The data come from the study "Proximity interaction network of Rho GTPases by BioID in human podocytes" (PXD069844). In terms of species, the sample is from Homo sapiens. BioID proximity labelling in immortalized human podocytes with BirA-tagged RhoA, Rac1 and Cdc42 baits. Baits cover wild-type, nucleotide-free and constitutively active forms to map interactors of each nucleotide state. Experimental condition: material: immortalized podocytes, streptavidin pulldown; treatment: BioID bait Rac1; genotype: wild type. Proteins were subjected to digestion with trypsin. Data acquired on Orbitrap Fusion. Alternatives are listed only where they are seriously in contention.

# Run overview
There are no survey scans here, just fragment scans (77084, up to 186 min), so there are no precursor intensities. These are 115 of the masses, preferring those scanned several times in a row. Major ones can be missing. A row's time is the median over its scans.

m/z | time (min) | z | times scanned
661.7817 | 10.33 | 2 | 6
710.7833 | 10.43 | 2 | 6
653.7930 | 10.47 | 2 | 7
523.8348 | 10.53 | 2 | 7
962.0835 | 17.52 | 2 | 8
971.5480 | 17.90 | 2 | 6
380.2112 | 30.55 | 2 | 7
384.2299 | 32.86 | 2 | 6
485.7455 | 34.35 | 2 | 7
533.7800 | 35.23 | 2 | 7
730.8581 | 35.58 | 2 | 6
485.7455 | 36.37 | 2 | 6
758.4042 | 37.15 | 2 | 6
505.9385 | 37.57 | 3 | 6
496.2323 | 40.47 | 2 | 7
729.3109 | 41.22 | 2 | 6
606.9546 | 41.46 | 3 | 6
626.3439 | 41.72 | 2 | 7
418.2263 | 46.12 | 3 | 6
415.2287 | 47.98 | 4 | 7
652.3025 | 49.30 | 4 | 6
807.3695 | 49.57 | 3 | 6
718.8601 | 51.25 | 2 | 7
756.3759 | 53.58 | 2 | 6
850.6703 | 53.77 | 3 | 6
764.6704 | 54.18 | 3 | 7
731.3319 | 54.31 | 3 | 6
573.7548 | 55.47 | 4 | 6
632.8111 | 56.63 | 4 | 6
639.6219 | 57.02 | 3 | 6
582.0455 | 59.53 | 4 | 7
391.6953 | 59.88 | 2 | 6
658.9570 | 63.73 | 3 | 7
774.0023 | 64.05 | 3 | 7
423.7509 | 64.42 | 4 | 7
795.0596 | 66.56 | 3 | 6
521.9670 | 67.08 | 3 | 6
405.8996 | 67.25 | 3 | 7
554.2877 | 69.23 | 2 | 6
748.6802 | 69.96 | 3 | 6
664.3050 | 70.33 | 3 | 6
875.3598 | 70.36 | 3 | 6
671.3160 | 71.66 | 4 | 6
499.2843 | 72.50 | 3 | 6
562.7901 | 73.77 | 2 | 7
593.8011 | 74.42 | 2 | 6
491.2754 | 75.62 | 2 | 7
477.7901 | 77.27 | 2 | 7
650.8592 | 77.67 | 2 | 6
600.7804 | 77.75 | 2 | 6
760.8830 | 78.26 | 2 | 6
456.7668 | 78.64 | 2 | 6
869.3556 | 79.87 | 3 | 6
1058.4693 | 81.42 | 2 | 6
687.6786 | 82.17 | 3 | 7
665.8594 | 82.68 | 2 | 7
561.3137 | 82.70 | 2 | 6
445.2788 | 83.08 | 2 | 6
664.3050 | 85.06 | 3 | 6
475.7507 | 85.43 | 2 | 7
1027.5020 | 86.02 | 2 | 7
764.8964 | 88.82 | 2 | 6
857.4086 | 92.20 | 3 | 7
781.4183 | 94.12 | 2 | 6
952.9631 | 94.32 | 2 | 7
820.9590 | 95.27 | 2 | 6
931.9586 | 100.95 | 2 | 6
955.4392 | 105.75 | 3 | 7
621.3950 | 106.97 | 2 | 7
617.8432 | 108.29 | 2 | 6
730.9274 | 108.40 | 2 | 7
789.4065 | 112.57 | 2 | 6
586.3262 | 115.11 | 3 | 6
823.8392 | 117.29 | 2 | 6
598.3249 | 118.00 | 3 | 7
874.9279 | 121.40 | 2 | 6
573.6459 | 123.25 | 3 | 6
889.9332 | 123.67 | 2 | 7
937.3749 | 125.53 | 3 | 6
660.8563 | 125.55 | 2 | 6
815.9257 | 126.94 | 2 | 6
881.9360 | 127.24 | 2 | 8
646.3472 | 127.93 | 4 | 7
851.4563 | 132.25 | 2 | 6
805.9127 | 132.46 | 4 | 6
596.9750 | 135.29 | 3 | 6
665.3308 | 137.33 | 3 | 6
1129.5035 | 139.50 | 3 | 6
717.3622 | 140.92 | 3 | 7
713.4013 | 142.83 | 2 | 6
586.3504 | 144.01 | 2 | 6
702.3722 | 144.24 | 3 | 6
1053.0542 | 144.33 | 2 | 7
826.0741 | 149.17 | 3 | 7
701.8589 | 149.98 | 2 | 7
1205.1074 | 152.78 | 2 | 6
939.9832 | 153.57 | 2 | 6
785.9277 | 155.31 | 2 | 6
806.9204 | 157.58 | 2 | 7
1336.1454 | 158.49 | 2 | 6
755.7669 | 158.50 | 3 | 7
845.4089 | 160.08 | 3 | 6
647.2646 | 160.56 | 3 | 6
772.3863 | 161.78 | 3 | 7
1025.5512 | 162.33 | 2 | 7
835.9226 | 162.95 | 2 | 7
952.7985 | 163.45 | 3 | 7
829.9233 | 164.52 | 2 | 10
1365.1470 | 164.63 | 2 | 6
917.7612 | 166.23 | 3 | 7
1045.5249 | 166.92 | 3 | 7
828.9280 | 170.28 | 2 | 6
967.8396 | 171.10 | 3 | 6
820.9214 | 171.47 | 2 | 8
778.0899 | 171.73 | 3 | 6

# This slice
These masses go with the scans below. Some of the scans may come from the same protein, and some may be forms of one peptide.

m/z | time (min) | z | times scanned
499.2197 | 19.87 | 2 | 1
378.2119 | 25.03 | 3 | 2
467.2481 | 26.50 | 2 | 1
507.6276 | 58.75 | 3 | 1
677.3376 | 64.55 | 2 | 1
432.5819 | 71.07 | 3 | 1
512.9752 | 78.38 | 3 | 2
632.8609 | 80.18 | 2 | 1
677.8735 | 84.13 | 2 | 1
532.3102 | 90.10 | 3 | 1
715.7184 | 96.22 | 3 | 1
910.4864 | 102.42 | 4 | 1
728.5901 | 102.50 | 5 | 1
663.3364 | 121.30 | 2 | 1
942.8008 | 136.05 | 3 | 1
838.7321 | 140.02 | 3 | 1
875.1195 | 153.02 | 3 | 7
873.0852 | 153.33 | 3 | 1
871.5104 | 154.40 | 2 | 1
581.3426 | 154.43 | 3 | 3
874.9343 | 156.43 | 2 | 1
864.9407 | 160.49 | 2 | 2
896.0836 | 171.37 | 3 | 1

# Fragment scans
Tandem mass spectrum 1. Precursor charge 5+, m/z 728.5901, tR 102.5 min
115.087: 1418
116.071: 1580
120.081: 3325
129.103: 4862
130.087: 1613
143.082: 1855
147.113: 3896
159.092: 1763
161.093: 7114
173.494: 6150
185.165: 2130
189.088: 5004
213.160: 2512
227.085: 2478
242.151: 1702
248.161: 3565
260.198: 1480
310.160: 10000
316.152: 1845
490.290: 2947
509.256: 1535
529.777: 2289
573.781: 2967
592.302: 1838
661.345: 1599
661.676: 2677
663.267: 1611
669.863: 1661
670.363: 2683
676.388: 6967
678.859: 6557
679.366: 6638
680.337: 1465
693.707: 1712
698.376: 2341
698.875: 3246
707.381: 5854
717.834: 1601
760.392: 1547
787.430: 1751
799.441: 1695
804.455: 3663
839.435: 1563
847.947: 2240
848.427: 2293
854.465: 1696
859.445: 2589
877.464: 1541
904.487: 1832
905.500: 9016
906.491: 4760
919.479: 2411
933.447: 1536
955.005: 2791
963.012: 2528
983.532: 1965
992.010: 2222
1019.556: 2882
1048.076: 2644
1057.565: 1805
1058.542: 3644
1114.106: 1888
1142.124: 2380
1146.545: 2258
Fragment ions: 147.11 (y1 +K); 248.16 (y2 +T); 490.29 (y4 +EI); 676.39 (y6 +SV); 804.46 (y7 +Q); 905.50 (y8 +T); 678.86 (y10^2 +PK(bio)); 707.38 (y11^2 +G); 189.09 (b2 +TS); 1142.12 (b21^2); 129.10 (y1-18); 130.09 (y1-17); 116.07 (y2-17^2); 787.43 (y7-17); 669.86 (y10-18^2); 670.36 (y10-17^2); 698.38 (y11-18^2); 919.48 (y15-17^2); 161.09 (a2); 316.15 (int SVE); 509.26 (int GPK(bio)); 679.37 (y10^2 iso1); 698.88 (y11-18^2 iso1)
Ranking: {"TSSSETEEKKPEKPLILQSLGPK(bio)TQSVEITK": "uncertain, 40%"}
Protein: CD2-associated protein (CD2AP, Q9Y5K6), if the peptide is right

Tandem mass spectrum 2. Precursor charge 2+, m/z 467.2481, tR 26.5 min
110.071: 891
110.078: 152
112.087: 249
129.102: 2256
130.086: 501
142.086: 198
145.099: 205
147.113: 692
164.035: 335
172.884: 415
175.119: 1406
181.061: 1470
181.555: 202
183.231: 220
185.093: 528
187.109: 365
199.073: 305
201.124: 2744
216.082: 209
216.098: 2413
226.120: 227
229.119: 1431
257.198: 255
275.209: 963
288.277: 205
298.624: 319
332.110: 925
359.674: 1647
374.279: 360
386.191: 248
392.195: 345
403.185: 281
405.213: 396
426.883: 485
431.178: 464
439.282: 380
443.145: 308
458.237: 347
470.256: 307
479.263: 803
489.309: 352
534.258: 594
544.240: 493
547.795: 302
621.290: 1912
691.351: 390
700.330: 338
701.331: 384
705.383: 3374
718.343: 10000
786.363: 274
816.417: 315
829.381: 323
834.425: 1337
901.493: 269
Fragment ions: 147.11 (y1 +K); 275.21 (y2 +K); 374.28 (y3 +V); 489.31 (y4 +D); 705.38 (y6 +TD); 834.43 (y7 +E); 229.12 (b2 +VE); 129.10 (y1-18); 130.09 (y1-17); 257.20 (y2-18); 816.42 (y7-18); 201.12 (a2); 332.11 (int TDD); 431.18 (int TDDV)
Ranking: {"VETDDVKK": "secure, 99%"}
Protein: CD2-associated protein (CD2AP, Q9Y5K6)
Likely interfering peptide: SQPSETER/2 at m/z 467.22, with 175.12 (y1); 216.10 (b2); 405.21 (y3); 534.26 (y4); 621.29 (y5); 718.34 (y6)

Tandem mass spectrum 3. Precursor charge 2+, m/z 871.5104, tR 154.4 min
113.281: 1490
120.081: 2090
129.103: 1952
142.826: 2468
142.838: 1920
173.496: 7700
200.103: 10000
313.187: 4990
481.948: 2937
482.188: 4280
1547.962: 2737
Fragment ions: 200.10 (b2 +AQ); 313.19 (b3 +I); 129.10 (y1-18)
Ranking: {"AQIIELLC(cm)IVEALKK": "uncertain, 60%"}
Protein: CD2-associated protein (CD2AP, Q9Y5K6), if the peptide is right

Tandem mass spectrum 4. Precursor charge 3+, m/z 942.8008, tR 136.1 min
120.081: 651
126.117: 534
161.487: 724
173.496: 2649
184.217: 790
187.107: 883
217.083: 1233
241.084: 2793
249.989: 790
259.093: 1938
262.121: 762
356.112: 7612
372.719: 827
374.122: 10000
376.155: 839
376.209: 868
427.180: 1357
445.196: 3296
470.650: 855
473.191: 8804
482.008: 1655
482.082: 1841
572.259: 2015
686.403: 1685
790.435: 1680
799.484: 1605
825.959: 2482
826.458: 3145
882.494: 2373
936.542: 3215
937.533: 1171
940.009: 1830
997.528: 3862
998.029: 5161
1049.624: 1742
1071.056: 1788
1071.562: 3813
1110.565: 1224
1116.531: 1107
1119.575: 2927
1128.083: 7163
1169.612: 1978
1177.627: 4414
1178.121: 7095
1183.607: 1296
Fragment ions: 686.40 (y6); 799.48 (y7 +L); 936.54 (y8 +H); 1049.62 (y9 +L); 790.44 (y14^2); 825.96 (y15^2 +A); 882.49 (y16^2 +I); 940.01 (y17^2 +D); 997.53 (y18^2 +D); 1071.06 (y19^2 +F); 1128.08 (y20^2 +N); 1177.63 (y21^2 +V); 259.09 (b2 +(fo)-ET); 374.12 (b3 +D); 473.19 (b4 +V); 572.26 (b5 +V); 1119.58 (y20-17^2); 241.08 (b2-18); 356.11 (b3-18); 445.20 (a4); 217.08 (int TD); 262.12 (int NF); 120.08 (imm. F); 826.46 (y15^2 iso1); 998.03 (y18^2 iso1); 1071.56 (y19^2 iso1); 1178.12 (y21^2 iso1)
Ranking: {"(fo)-ETDVVNFDDIASSENLLHLTANRPK": "probable, 90%"}
Protein: CD2-associated protein (CD2AP, Q9Y5K6)

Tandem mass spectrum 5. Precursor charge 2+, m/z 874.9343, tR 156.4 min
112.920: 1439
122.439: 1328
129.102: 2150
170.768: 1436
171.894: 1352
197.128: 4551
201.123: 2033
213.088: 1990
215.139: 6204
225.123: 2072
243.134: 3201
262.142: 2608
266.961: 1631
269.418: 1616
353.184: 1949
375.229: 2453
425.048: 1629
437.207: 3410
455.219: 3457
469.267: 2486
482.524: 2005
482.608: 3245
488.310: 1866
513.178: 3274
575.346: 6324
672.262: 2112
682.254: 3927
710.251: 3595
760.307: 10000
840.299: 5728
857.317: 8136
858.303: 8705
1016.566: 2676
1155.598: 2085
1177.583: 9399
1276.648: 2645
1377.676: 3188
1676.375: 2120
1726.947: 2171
Fragment ions: 262.14 (y2 +DK); 375.23 (y3 +L); 488.31 (y4 +L); 575.35 (y5 +S); 1016.57 (y9); 1177.58 (y10 +C(cm)); 1276.65 (y11 +V); 1377.68 (y12 +T); 243.13 (b2 +EL); 129.10 (y1-18); 225.12 (b2-18); 455.22 (b4-18); 215.14 (a2)
Ranking: {"ELETVC(cm)NDVLSLLDK": "secure, 99%"}
Protein: 14-3-3 protein eta (YWHAH, Q04917)

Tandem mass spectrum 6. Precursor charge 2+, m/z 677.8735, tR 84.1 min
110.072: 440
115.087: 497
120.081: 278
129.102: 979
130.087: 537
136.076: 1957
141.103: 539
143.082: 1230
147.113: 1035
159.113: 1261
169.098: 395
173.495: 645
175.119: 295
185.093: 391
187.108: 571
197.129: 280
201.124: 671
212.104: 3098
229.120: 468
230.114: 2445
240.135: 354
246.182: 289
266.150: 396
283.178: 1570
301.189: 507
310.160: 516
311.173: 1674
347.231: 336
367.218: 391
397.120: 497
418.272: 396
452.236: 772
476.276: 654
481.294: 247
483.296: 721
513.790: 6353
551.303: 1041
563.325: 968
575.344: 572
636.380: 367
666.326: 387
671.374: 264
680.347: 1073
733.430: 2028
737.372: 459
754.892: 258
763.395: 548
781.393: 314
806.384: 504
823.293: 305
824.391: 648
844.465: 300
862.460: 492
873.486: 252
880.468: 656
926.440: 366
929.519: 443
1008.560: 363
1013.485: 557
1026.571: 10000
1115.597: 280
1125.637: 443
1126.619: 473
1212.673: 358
Fragment ions: 147.11 (y1 +K); 246.18 (y2 +V); 347.23 (y3 +T); 476.28 (y4 +E); 575.34 (y5 +V); 929.52 (y6 +K(bio)); 1026.57 (y7 +P); 513.79 (y7^2); 1125.64 (y8 +V); 563.33 (y8^2); 1212.67 (y9 +S); 143.08 (b2 +AA); 230.11 (b3 +S); 129.10 (y1-18); 130.09 (y1-17); 1008.56 (y7-18); 212.10 (b3-18); 311.17 (b4-18); 862.46 (b7-17); 115.09 (a2); 159.11 (int SV-28); 169.10 (int SV-18); 187.11 (int SV); 197.13 (int VP); 201.12 (int TV); 229.12 (int VE); 452.24 (int PK(bio)); 551.30 (int VPK(bio)); 680.35 (int PK(bio)VE); 781.39 (int PK(bio)VET); 880.47 (int PK(bio)VETV)
Ranking: {"AASVPK(bio)VETVK": "probable, 90%"}
Protein: Eukaryotic translation initiation factor 5 (EIF5, P55010)

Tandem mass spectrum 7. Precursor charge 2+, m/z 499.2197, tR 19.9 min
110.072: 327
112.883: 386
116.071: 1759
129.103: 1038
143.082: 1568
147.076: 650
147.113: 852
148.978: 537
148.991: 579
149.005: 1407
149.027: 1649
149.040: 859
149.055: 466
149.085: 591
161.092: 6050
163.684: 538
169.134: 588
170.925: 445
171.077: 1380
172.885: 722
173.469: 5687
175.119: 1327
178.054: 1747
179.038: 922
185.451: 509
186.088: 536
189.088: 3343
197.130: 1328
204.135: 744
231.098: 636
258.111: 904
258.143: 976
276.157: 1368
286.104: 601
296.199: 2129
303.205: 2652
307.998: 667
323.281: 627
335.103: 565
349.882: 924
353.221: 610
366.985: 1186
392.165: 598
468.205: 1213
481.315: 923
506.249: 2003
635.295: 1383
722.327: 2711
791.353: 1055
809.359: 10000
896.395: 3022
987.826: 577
Fragment ions: 147.11 (y1 +K); 276.16 (y2 +E); 506.25 (y4 +TE); 635.30 (y5 +E); 722.33 (y6 +S); 809.36 (y7 +S); 896.40 (y8 +S); 189.09 (b2 +TS); 129.10 (y1-18); 258.14 (y2-18); 791.35 (y7-18); 171.08 (b2-18); 258.11 (b3-18); 161.09 (a2); 231.10 (int ET)
Ranking: {"TSSSETEEK": "secure, 99%"}
Protein: CD2-associated protein (CD2AP, Q9Y5K6)

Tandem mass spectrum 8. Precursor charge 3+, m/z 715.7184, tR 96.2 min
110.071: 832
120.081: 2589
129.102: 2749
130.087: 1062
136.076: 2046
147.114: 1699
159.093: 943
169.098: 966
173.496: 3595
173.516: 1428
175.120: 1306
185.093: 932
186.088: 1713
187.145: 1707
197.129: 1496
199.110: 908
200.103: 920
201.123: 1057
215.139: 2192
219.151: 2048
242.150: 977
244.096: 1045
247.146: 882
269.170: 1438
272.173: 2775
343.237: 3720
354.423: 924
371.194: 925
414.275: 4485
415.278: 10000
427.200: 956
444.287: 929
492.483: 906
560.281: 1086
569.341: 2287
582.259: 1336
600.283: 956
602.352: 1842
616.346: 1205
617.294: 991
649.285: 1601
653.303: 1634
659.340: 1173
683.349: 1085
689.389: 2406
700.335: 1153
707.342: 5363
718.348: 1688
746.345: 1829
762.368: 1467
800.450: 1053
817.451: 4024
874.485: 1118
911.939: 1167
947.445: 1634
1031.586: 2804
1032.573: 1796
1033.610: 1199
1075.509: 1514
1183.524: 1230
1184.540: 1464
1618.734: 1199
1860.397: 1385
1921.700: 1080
Fragment ions: 147.11 (y1 +K); 343.24 (y3 +PV); 444.29 (y4 +T); 602.35 (y6 +SA); 689.39 (y7 +S); 817.45 (y8 +Q); 1031.59 (y10 +TI); 800.45 (y16^2); 186.09 (b2 +AN); 617.29 (b7); 718.35 (b8 +T); 129.10 (y1-18); 130.09 (y1-17); 427.20 (b5-18); 700.34 (b8-18); 371.19 (int TATP)
Ranking: {"ANSATTATPSVLTIQSSATPVK": "secure, 99%"}
Protein: BMP-2-inducible protein kinase (BMP2K, Q9NSY1)

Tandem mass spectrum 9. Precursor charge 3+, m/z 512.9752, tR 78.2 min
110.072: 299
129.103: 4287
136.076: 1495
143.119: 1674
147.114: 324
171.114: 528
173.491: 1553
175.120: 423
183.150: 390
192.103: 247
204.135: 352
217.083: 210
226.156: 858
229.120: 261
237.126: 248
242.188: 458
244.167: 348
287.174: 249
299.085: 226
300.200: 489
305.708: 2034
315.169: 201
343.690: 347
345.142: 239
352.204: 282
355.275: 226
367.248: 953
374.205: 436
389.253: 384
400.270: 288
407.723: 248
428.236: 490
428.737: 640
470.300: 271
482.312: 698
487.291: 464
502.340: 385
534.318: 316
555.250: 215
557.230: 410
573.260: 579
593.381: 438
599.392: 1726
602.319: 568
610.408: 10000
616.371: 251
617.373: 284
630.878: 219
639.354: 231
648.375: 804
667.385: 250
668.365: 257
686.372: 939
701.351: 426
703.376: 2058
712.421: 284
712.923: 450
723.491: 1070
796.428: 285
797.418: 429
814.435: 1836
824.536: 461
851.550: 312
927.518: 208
Fragment ions: 147.11 (y1 +K); 244.17 (y2 +P); 400.27 (y3 +R); 610.41 (y5 +PL); 305.71 (y5^2); 723.49 (y6 +L); 851.55 (y7 +Q); 534.32 (y9^2 +SE); 648.38 (y11^2 +LD); 712.42 (y12^2 +K); 242.19 (b2 +LK); 355.28 (b3 +L); 470.30 (b4 +D); 686.37 (b6 +SE); 343.69 (b6^2); 814.44 (b7 +Q); 407.72 (b7^2); 927.52 (b8 +L); 129.10 (y1-18); 226.16 (y2-18); 593.38 (y5-17); 668.37 (b6-18); 796.43 (b7-18); 217.08 (int SE); 229.12 (int LD); 345.14 (int SEQ); 367.25 (int PLR); 712.92 (y12^2 iso1)
Ranking: {"LKLDSEQLPLRPK": "secure, 99%"}
Protein: CD2-associated protein (CD2AP, Q9Y5K6)

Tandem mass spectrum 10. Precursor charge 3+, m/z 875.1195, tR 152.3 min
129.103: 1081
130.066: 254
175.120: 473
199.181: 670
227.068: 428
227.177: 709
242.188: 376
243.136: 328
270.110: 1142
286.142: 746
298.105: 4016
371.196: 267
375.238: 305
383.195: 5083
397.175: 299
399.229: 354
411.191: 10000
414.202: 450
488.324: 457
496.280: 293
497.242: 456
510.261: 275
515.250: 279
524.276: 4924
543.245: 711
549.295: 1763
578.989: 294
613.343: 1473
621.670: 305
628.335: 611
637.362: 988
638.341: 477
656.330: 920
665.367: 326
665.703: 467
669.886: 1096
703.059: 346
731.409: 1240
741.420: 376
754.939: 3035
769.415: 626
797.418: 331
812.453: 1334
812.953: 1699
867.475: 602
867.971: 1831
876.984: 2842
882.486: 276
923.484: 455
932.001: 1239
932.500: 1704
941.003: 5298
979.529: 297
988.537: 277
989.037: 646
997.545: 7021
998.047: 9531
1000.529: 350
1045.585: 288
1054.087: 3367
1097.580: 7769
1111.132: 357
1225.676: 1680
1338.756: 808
Fragment ions: nothing assigned
Ranking: unidentified

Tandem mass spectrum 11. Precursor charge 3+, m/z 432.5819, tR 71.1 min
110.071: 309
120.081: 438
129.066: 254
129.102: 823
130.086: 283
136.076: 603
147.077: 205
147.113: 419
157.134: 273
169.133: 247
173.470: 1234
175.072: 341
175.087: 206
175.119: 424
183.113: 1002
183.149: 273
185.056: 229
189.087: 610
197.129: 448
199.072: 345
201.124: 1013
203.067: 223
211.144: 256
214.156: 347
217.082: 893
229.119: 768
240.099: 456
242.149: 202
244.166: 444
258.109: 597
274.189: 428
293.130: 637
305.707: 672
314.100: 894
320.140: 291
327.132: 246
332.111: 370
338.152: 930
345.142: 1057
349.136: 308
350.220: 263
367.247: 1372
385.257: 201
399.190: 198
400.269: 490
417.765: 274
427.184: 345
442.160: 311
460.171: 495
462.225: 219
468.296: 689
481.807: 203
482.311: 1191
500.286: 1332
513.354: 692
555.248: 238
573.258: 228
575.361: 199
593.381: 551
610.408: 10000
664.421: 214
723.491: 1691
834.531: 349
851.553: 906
Against scan 9, the neutral mass is about 241.18 Da lighter. The peaks in common include that scan's y1, y2, y3, y5, y5^2, y6 and y7. Shifted by that mass: that scan's b4 to 229.12 (b2 here), b7 to 573.26 (b5 here).
Fragment ions: 147.11 (y1 +K); 244.17 (y2 +P); 400.27 (y3 +R); 513.35 (y4 +L); 610.41 (y5 +P); 305.71 (y5^2); 723.49 (y6 +L); 851.55 (y7 +Q); 229.12 (b2 +LD); 573.26 (b5 +SEQ); 129.10 (y1-18); 130.09 (y1-17); 593.38 (y5-17); 834.53 (y7-17); 417.77 (y7-17^2); 427.18 (b4-18); 555.25 (b5-18); 201.12 (a2); 175.07 (int DS-28); 183.15 (int LP-28); 185.06 (int DS-18); 189.09 (int SE-28); 199.07 (int SE-18); 203.07 (int DS); 211.14 (int LP); 214.16 (int QL-28); 217.08 (int SE); 240.10 (int EQ-18); 242.15 (int QL); 258.11 (int EQ); 314.10 (int DSE-18); 327.13 (int SEQ-18); 332.11 (int DSE); 345.14 (int SEQ); 367.25 (int PLR); 460.17 (int DSEQ)
Ranking: {"LDSEQLPLRPK": "secure, 99%"}
Protein: CD2-associated protein (CD2AP, Q9Y5K6)

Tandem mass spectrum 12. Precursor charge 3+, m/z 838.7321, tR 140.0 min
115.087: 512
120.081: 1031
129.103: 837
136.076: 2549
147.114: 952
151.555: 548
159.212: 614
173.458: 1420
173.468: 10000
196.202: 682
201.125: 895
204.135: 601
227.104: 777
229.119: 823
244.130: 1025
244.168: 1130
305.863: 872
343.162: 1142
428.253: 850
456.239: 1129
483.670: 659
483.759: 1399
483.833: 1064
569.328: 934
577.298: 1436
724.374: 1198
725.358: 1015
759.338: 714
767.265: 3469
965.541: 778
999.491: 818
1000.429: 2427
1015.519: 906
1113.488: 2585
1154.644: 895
Fragment ions: 147.11 (y1 +K); 577.30 (y6); 724.37 (y7 +F); 1113.49 (y10 +LC(cm)D); 229.12 (b2 +VE); 343.16 (b3 +N); 456.24 (b4 +I); 569.33 (b5 +L); 129.10 (y1-18); 244.13 (y2-17); 201.13 (a2); 428.25 (a4); 120.08 (imm. F); 136.08 (imm. Y)
Ranking: {"VENILLNDGGNYVLC(cm)DFGSATNK": "probable, 90%"}
Protein: BMP-2-inducible protein kinase (BMP2K, Q9NSY1)

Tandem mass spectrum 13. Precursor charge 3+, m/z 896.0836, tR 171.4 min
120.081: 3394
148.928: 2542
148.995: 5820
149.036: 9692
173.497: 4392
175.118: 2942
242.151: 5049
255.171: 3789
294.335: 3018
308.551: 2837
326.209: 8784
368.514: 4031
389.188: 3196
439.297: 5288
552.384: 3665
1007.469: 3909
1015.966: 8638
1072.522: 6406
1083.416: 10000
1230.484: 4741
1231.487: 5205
Fragment ions: 175.12 (y1 +R); 1083.42 (y9); 1230.48 (y10 +F); 242.15 (b2 +LQ); 120.08 (imm. F); 1231.49 (y10 iso1)
Ranking: {"LQTGFTEPEVLQIFC(cm)DTC(cm)EAVAR": "uncertain, 60%"}
Protein: BMP-2-inducible protein kinase (BMP2K, Q9NSY1), if the peptide is right

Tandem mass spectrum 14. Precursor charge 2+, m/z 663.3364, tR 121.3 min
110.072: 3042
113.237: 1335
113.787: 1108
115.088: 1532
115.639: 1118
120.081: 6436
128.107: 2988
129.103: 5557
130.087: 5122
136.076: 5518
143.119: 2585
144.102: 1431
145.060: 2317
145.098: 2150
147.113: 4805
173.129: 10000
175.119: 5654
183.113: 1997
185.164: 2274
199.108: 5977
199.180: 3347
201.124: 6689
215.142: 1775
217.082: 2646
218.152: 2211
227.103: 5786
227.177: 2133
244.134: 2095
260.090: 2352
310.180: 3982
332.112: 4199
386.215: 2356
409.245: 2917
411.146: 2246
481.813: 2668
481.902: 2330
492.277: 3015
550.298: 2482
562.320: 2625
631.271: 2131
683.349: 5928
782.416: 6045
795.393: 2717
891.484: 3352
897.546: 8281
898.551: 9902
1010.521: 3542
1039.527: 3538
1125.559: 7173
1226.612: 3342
Fragment ions: 147.11 (y1 +K); 310.18 (y2 +Y); 409.25 (y3 +V); 683.35 (y5 +C(cm)L); 782.42 (y6 +V); 1010.52 (y8 +DL); 1125.56 (y9 +D); 1226.61 (y10 +T); 201.12 (b2 +VT); 129.10 (y1-18); 130.09 (y1-17); 183.11 (b2-18); 173.13 (a2); 332.11 (int TDD); 136.08 (imm. Y)
Ranking: {"VTDDLVC(cm)LVYK": "secure, 99%"}
Protein: Signal recognition particle 9 kDa protein (SRP9, P49458)

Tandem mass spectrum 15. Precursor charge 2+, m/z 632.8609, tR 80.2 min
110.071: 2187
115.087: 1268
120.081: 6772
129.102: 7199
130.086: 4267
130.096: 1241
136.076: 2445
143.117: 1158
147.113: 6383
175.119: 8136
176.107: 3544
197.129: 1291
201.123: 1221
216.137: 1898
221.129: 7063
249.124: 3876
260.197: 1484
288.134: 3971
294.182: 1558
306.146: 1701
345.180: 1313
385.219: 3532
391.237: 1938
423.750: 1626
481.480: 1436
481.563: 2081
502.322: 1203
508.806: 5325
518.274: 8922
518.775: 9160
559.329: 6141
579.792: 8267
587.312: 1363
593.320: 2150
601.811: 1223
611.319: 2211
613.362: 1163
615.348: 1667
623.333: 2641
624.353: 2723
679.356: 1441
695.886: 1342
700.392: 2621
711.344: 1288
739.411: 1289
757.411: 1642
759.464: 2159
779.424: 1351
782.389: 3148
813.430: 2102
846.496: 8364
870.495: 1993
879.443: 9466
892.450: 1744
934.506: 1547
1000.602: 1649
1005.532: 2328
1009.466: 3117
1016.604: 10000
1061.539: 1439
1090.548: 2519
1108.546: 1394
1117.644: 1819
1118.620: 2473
Fragment ions: 147.11 (y1 +K); 260.20 (y2 +L); 502.32 (y4 +EL); 759.46 (y6 +KE); 846.50 (y7 +S); 423.75 (y7^2); 1016.60 (y9 +GL); 508.81 (y9^2); 1117.64 (y10 +T); 559.33 (y10^2); 249.12 (b2 +FT); 306.15 (b3 +G); 892.45 (b8); 1005.53 (b9 +L); 1118.62 (b10 +L); 129.10 (y1-18); 130.09 (y1-17); 613.36 (y5-18); 288.13 (b3-18); 221.13 (a2); 624.35 (prec-17^2); 201.12 (int LS); 216.14 (int SK); 345.18 (int SKE); 120.08 (imm. F)
Ranking: {"FTGLSKEELLK": "secure, 99%"}
Protein: Amino acid transporter heavy chain SLC3A2 (SLC3A2, P08195)

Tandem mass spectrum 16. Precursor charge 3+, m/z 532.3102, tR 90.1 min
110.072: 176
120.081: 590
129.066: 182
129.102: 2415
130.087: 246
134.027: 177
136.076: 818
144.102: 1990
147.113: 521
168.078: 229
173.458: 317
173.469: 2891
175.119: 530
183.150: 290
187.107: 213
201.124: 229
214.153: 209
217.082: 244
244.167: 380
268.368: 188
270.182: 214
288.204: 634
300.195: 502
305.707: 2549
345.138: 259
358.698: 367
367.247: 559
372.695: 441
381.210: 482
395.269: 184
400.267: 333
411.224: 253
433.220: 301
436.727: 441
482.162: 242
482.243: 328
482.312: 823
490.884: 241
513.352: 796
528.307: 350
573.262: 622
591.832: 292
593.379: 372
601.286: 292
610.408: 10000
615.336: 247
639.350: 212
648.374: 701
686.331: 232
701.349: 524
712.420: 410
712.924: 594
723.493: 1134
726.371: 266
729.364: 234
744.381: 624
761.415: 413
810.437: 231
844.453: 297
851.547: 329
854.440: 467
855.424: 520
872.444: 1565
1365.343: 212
Against scan 9, the neutral mass is about 58.01 Da heavier. The peaks in common include scan 9's y1, y2, y3, y5, y5^2, y6, y7 and y11^2. Moved by the same mass, divided by the ion's charge: that scan's b2 to 300.20, b4 to 528.31, b6 to 744.38, b6^2 to 372.70, b7 to 872.44.
Fragment ions: 147.11 (y1 +K); 244.17 (y2 +P); 400.27 (y3 +R); 513.35 (y4 +L); 610.41 (y5 +P); 305.71 (y5^2); 723.49 (y6 +L); 851.55 (y7 +Q); 591.83 (y10^2 +DSE); 648.37 (y11^2 +L); 300.20 (b2 +LK(cm)); 528.31 (b4 +LD); 615.34 (b5 +S); 744.38 (b6 +E); 372.70 (b6^2); 872.44 (b7 +Q); 436.73 (b7^2); 129.10 (y1-18); 130.09 (y1-17); 593.38 (y5-17); 395.27 (b3-18); 726.37 (b6-18); 854.44 (b7-18); 855.42 (b7-17); 217.08 (int SE); 367.25 (int PLR)
Ranking: {"LK(cm)LDSEQLPLRPK": "uncertain, 55%"}
Protein: CD2-associated protein (CD2AP, Q9Y5K6), if the peptide is right

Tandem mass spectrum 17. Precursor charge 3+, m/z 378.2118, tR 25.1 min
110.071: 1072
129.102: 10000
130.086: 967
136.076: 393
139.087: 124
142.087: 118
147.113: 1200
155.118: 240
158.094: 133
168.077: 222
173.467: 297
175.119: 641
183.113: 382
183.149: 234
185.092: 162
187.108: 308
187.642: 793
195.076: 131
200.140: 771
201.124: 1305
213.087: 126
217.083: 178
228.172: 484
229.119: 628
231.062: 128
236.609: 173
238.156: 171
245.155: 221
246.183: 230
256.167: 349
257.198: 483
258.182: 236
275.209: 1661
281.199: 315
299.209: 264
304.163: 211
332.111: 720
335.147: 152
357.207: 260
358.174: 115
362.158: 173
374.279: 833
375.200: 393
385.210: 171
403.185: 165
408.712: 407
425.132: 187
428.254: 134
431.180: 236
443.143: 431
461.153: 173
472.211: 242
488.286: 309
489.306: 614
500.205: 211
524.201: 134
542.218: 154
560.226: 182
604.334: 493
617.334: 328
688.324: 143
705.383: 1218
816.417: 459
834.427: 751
Relative to scan 2, this peptide measures about 199.13 Da heavier. Shared peaks include scan 2's y1, y2, y3, y4, y6 and y7. Moved by the same mass: scan 2's b2 to 428.25 (b4 here).
Fragment ions: 147.11 (y1 +K); 275.21 (y2 +K); 374.28 (y3 +V); 187.64 (y3^2); 489.31 (y4 +D); 245.16 (y4^2); 604.33 (y5 +D); 705.38 (y6 +T); 834.43 (y7 +E); 200.14 (b2 +AK); 299.21 (b3 +V); 428.25 (b4 +E); 129.10 (y1-18); 130.09 (y1-17); 257.20 (y2-18); 258.18 (y2-17); 816.42 (y7-18); 408.71 (y7-18^2); 183.11 (b2-17); 281.20 (b3-18); 332.11 (int TDD); 431.18 (int TDDV); 461.15 (int ETDD)
Ranking: {"AKVETDDVKK": "secure, 99%"}
Protein: CD2-associated protein (CD2AP, Q9Y5K6)

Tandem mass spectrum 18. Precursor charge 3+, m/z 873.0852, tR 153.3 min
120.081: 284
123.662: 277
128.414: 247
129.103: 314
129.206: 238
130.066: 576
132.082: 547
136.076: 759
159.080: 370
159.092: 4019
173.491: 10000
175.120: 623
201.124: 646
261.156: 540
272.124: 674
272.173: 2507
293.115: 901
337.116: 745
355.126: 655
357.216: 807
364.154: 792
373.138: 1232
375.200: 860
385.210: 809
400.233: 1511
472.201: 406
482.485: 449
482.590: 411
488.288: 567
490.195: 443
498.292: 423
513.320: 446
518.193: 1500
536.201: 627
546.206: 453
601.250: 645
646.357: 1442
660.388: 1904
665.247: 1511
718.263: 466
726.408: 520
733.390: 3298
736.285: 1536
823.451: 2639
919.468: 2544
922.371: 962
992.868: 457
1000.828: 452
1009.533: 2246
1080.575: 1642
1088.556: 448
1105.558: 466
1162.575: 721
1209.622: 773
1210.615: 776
Fragment ions: 261.16 (y2 +NK); 375.20 (y3 +N); 488.29 (y4 +L); 646.36 (y6 +GT); 733.39 (y7 +S); 919.47 (y8 +W); 1105.56 (y9 +W); 1162.58 (y10 +G); 272.12 (b3 +VGD); 385.21 (b4 +I); 498.29 (b5 +I); 726.41 (b7 +DI); 129.10 (a2); 357.22 (a4); 355.13 (int NEE-18); 373.14 (int NEE); 159.09 (imm. W)
Ranking: {"VGDIIDINEEVEEGWWSGTLNNK": "secure, 99%"}
Protein: CD2-associated protein (CD2AP, Q9Y5K6)

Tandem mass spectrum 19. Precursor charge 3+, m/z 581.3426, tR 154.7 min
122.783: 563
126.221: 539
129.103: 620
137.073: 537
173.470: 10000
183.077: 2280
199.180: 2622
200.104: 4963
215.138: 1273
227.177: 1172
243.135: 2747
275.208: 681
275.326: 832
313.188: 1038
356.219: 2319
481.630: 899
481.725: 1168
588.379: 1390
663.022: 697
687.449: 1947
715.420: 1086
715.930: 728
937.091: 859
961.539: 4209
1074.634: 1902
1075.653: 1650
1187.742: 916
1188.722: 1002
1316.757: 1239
Fragment ions: 275.21 (y2 +KK); 588.38 (y5 +EAL); 687.45 (y6 +V); 961.54 (y8 +C(cm)I); 1074.63 (y9 +L); 1316.76 (y11 +EL); 715.42 (y12^2 +I); 200.10 (b2 +AQ); 313.19 (b3 +I); 129.10 (y1-18); 183.08 (b2-17); 356.22 (int IIE)
Ranking: {"AQIIELLC(cm)IVEALKK": "secure, 99%"}
Protein: CD2-associated protein (CD2AP, Q9Y5K6)

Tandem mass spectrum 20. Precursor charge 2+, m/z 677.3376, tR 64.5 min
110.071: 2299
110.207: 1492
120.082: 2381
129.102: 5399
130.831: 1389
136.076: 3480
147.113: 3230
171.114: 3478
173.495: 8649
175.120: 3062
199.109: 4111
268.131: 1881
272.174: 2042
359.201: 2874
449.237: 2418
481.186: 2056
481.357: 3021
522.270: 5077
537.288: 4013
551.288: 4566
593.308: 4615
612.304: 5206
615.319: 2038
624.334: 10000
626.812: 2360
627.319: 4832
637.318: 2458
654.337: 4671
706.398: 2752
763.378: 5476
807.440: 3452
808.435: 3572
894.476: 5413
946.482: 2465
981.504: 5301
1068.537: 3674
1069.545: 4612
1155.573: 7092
Fragment ions: 175.12 (y1 +R); 272.17 (y2 +P); 359.20 (y3 +S); 522.27 (y4 +Y); 593.31 (y5 +A); 706.40 (y6 +L); 807.44 (y7 +T); 894.48 (y8 +S); 981.50 (y9 +S); 1068.54 (y10 +S); 1155.57 (y11 +S); 626.81 (y12^2 +P); 199.11 (b2 +TP); 268.13 (b3-18); 171.11 (a2); 136.08 (imm. Y); 1069.55 (y10 iso1)
Ranking: {"TPSSSSTLAYSPR": "secure, 99%"}
Protein: E3 ubiquitin-protein ligase TRAF7 (TRAF7, Q6Q0C0)

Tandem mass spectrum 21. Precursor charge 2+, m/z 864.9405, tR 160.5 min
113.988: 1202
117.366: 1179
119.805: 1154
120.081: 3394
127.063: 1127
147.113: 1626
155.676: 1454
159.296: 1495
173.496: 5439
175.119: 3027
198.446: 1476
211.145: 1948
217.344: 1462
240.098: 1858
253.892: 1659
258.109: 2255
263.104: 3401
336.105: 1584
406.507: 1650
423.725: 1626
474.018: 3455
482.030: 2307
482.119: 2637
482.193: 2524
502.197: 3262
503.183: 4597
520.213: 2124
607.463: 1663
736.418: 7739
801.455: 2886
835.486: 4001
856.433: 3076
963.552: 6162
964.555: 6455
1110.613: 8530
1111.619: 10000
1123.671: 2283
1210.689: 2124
Fragment ions: 175.12 (y1 +R); 736.42 (y6); 835.49 (y7 +V); 963.55 (y9 +GA); 1110.61 (y10 +F); 258.11 (b2 +QE); 520.21 (b4 +FD); 240.10 (b2-18); 502.20 (b4-18); 503.18 (b4-17); 856.43 (prec-17^2); 263.10 (int FD); 120.08 (imm. F); 964.56 (y9 iso1); 1111.62 (y10 iso1)
Ranking: {"QEFDVFGAVPFFAVR": "secure, 99%"}
Protein: BMP-2-inducible protein kinase (BMP2K, Q9NSY1)

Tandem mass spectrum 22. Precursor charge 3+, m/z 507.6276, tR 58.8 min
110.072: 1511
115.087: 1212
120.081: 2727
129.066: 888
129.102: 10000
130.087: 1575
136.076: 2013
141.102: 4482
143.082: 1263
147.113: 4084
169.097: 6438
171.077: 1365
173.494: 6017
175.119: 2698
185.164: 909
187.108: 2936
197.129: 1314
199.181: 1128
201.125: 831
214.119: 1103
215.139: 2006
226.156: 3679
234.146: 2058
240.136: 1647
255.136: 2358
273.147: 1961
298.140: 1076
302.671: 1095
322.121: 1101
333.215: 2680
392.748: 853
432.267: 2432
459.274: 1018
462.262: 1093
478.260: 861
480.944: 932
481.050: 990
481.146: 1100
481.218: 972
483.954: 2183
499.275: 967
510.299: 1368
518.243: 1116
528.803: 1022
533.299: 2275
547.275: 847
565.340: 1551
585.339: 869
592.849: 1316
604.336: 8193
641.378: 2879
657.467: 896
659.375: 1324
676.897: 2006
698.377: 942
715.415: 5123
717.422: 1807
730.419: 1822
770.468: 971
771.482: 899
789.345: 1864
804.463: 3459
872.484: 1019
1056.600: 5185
Fragment ions: 147.11 (y1 +K); 333.22 (y2 +K(cm)); 462.26 (y3 +E); 533.30 (y4 +A); 604.34 (y5 +A); 302.67 (y5^2); 717.42 (y6 +I); 1056.60 (y9 +PEL); 528.80 (y9^2); 592.85 (y10^2 +K); 641.38 (y11^2 +P); 676.90 (y12^2 +A); 483.95 (y13^3 +P); 169.10 (b2 +AP); 240.14 (b3 +A); 804.46 (b8); 459.27 (b9^2 +I); 129.10 (y1-18); 130.09 (y1-17); 141.10 (a2); 565.34 (int PKPEL)
Ranking: {"APAPKPELIAAEK(cm)K": "favoured, 75%"}
Protein: CD2-associated protein (CD2AP, Q9Y5K6), if the peptide is right

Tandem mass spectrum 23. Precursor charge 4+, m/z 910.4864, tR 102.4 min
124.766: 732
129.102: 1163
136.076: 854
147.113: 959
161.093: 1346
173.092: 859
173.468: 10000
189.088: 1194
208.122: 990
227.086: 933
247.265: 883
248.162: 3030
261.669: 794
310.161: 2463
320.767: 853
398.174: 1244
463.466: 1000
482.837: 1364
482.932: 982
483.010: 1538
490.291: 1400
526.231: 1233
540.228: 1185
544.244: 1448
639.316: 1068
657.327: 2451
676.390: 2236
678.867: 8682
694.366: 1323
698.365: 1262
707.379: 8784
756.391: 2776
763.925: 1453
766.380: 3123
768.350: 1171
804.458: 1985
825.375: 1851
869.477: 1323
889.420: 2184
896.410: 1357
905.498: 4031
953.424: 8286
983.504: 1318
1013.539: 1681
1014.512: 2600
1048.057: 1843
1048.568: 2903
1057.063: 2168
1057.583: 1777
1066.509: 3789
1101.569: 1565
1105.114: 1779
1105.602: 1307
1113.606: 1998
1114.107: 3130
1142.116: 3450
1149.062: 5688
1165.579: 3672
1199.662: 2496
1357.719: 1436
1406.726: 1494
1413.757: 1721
Fragment ions: 147.11 (y1 +K); 248.16 (y2 +T); 490.29 (y4 +EI); 676.39 (y6 +SV); 804.46 (y7 +Q); 905.50 (y8 +T); 678.87 (y10^2 +PK(bio)); 1413.76 (y11 +G); 707.38 (y11^2); 763.93 (y12^2 +L); 189.09 (b2 +TS); 1013.54 (b18^2); 1057.06 (b19^2 +S); 1113.61 (b20^2 +L); 1142.12 (b21^2 +G); 129.10 (y1-18); 698.37 (y11-18^2); 1048.06 (b19-18^2); 161.09 (a2); 1048.57 (b19-18^2 iso1); 1114.11 (b20^2 iso1)
Ranking: {"TSSSETEEKKPEKPLILQSLGPK(bio)TQSVEITK": "uncertain, 40%"}
Protein: CD2-associated protein (CD2AP, Q9Y5K6), if the peptide is right

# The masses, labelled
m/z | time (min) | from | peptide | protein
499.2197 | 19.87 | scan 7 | TSSSETEEK | CD2AP
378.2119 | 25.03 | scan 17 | AKVETDDVKK | CD2AP
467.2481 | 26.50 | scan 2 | VETDDVKK | CD2AP
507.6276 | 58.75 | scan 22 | APAPKPELIAAEK(cm)K (uncertain) | CD2AP, if the peptide is right
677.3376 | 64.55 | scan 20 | TPSSSSTLAYSPR | TRAF7
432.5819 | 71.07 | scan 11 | LDSEQLPLRPK | CD2AP
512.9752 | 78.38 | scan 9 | LKLDSEQLPLRPK | CD2AP
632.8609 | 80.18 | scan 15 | FTGLSKEELLK | SLC3A2
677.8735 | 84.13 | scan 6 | AASVPK(bio)VETVK | EIF5
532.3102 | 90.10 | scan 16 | LK(cm)LDSEQLPLRPK (uncertain) | CD2AP, if the peptide is right
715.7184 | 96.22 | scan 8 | ANSATTATPSVLTIQSSATPVK | BMP2K
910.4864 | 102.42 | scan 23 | TSSSETEEKKPEKPLILQSLGPK(bio)TQSVEITK (only a guess) | CD2AP, if the peptide is right
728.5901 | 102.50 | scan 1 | TSSSETEEKKPEKPLILQSLGPK(bio)TQSVEITK (only a guess) | CD2AP, if the peptide is right
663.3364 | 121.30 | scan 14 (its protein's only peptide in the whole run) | VTDDLVC(cm)LVYK | SRP9 (rests on one peptide)
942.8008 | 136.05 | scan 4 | (fo)-ETDVVNFDDIASSENLLHLTANRPK | CD2AP
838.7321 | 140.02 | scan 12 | VENILLNDGGNYVLC(cm)DFGSATNK | BMP2K
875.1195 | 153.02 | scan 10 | not assigned | -
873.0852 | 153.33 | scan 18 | VGDIIDINEEVEEGWWSGTLNNK | CD2AP
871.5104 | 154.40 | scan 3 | AQIIELLC(cm)IVEALKK (uncertain) | CD2AP, if the peptide is right
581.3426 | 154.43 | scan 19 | AQIIELLC(cm)IVEALKK | CD2AP
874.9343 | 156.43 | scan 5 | ELETVC(cm)NDVLSLLDK | YWHAH
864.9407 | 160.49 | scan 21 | QEFDVFGAVPFFAVR | BMP2K
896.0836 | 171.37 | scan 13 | LQTGFTEPEVLQIFC(cm)DTC(cm)EAVAR (uncertain) | BMP2K, if the peptide is right

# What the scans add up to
- Scans 2, 4, 7, 9, 11, 17, 18 and 19: 8 peptides of CD2-associated protein (CD2AP, Q9Y5K6). These scans cover residues 131-153, 231-239, 445-457, 471-495, 571-580 and 588-602 of its 639 residues. Scans 1, 3, 16, 22 and 23 may belong here too.
- Scans 8, 12 and 21: 3 peptides of BMP-2-inducible protein kinase (BMP2K, Q9NSY1). These scans cover residues 183-205, 376-397 and 853-867 of its 1161 residues. Scan 13 may belong here too.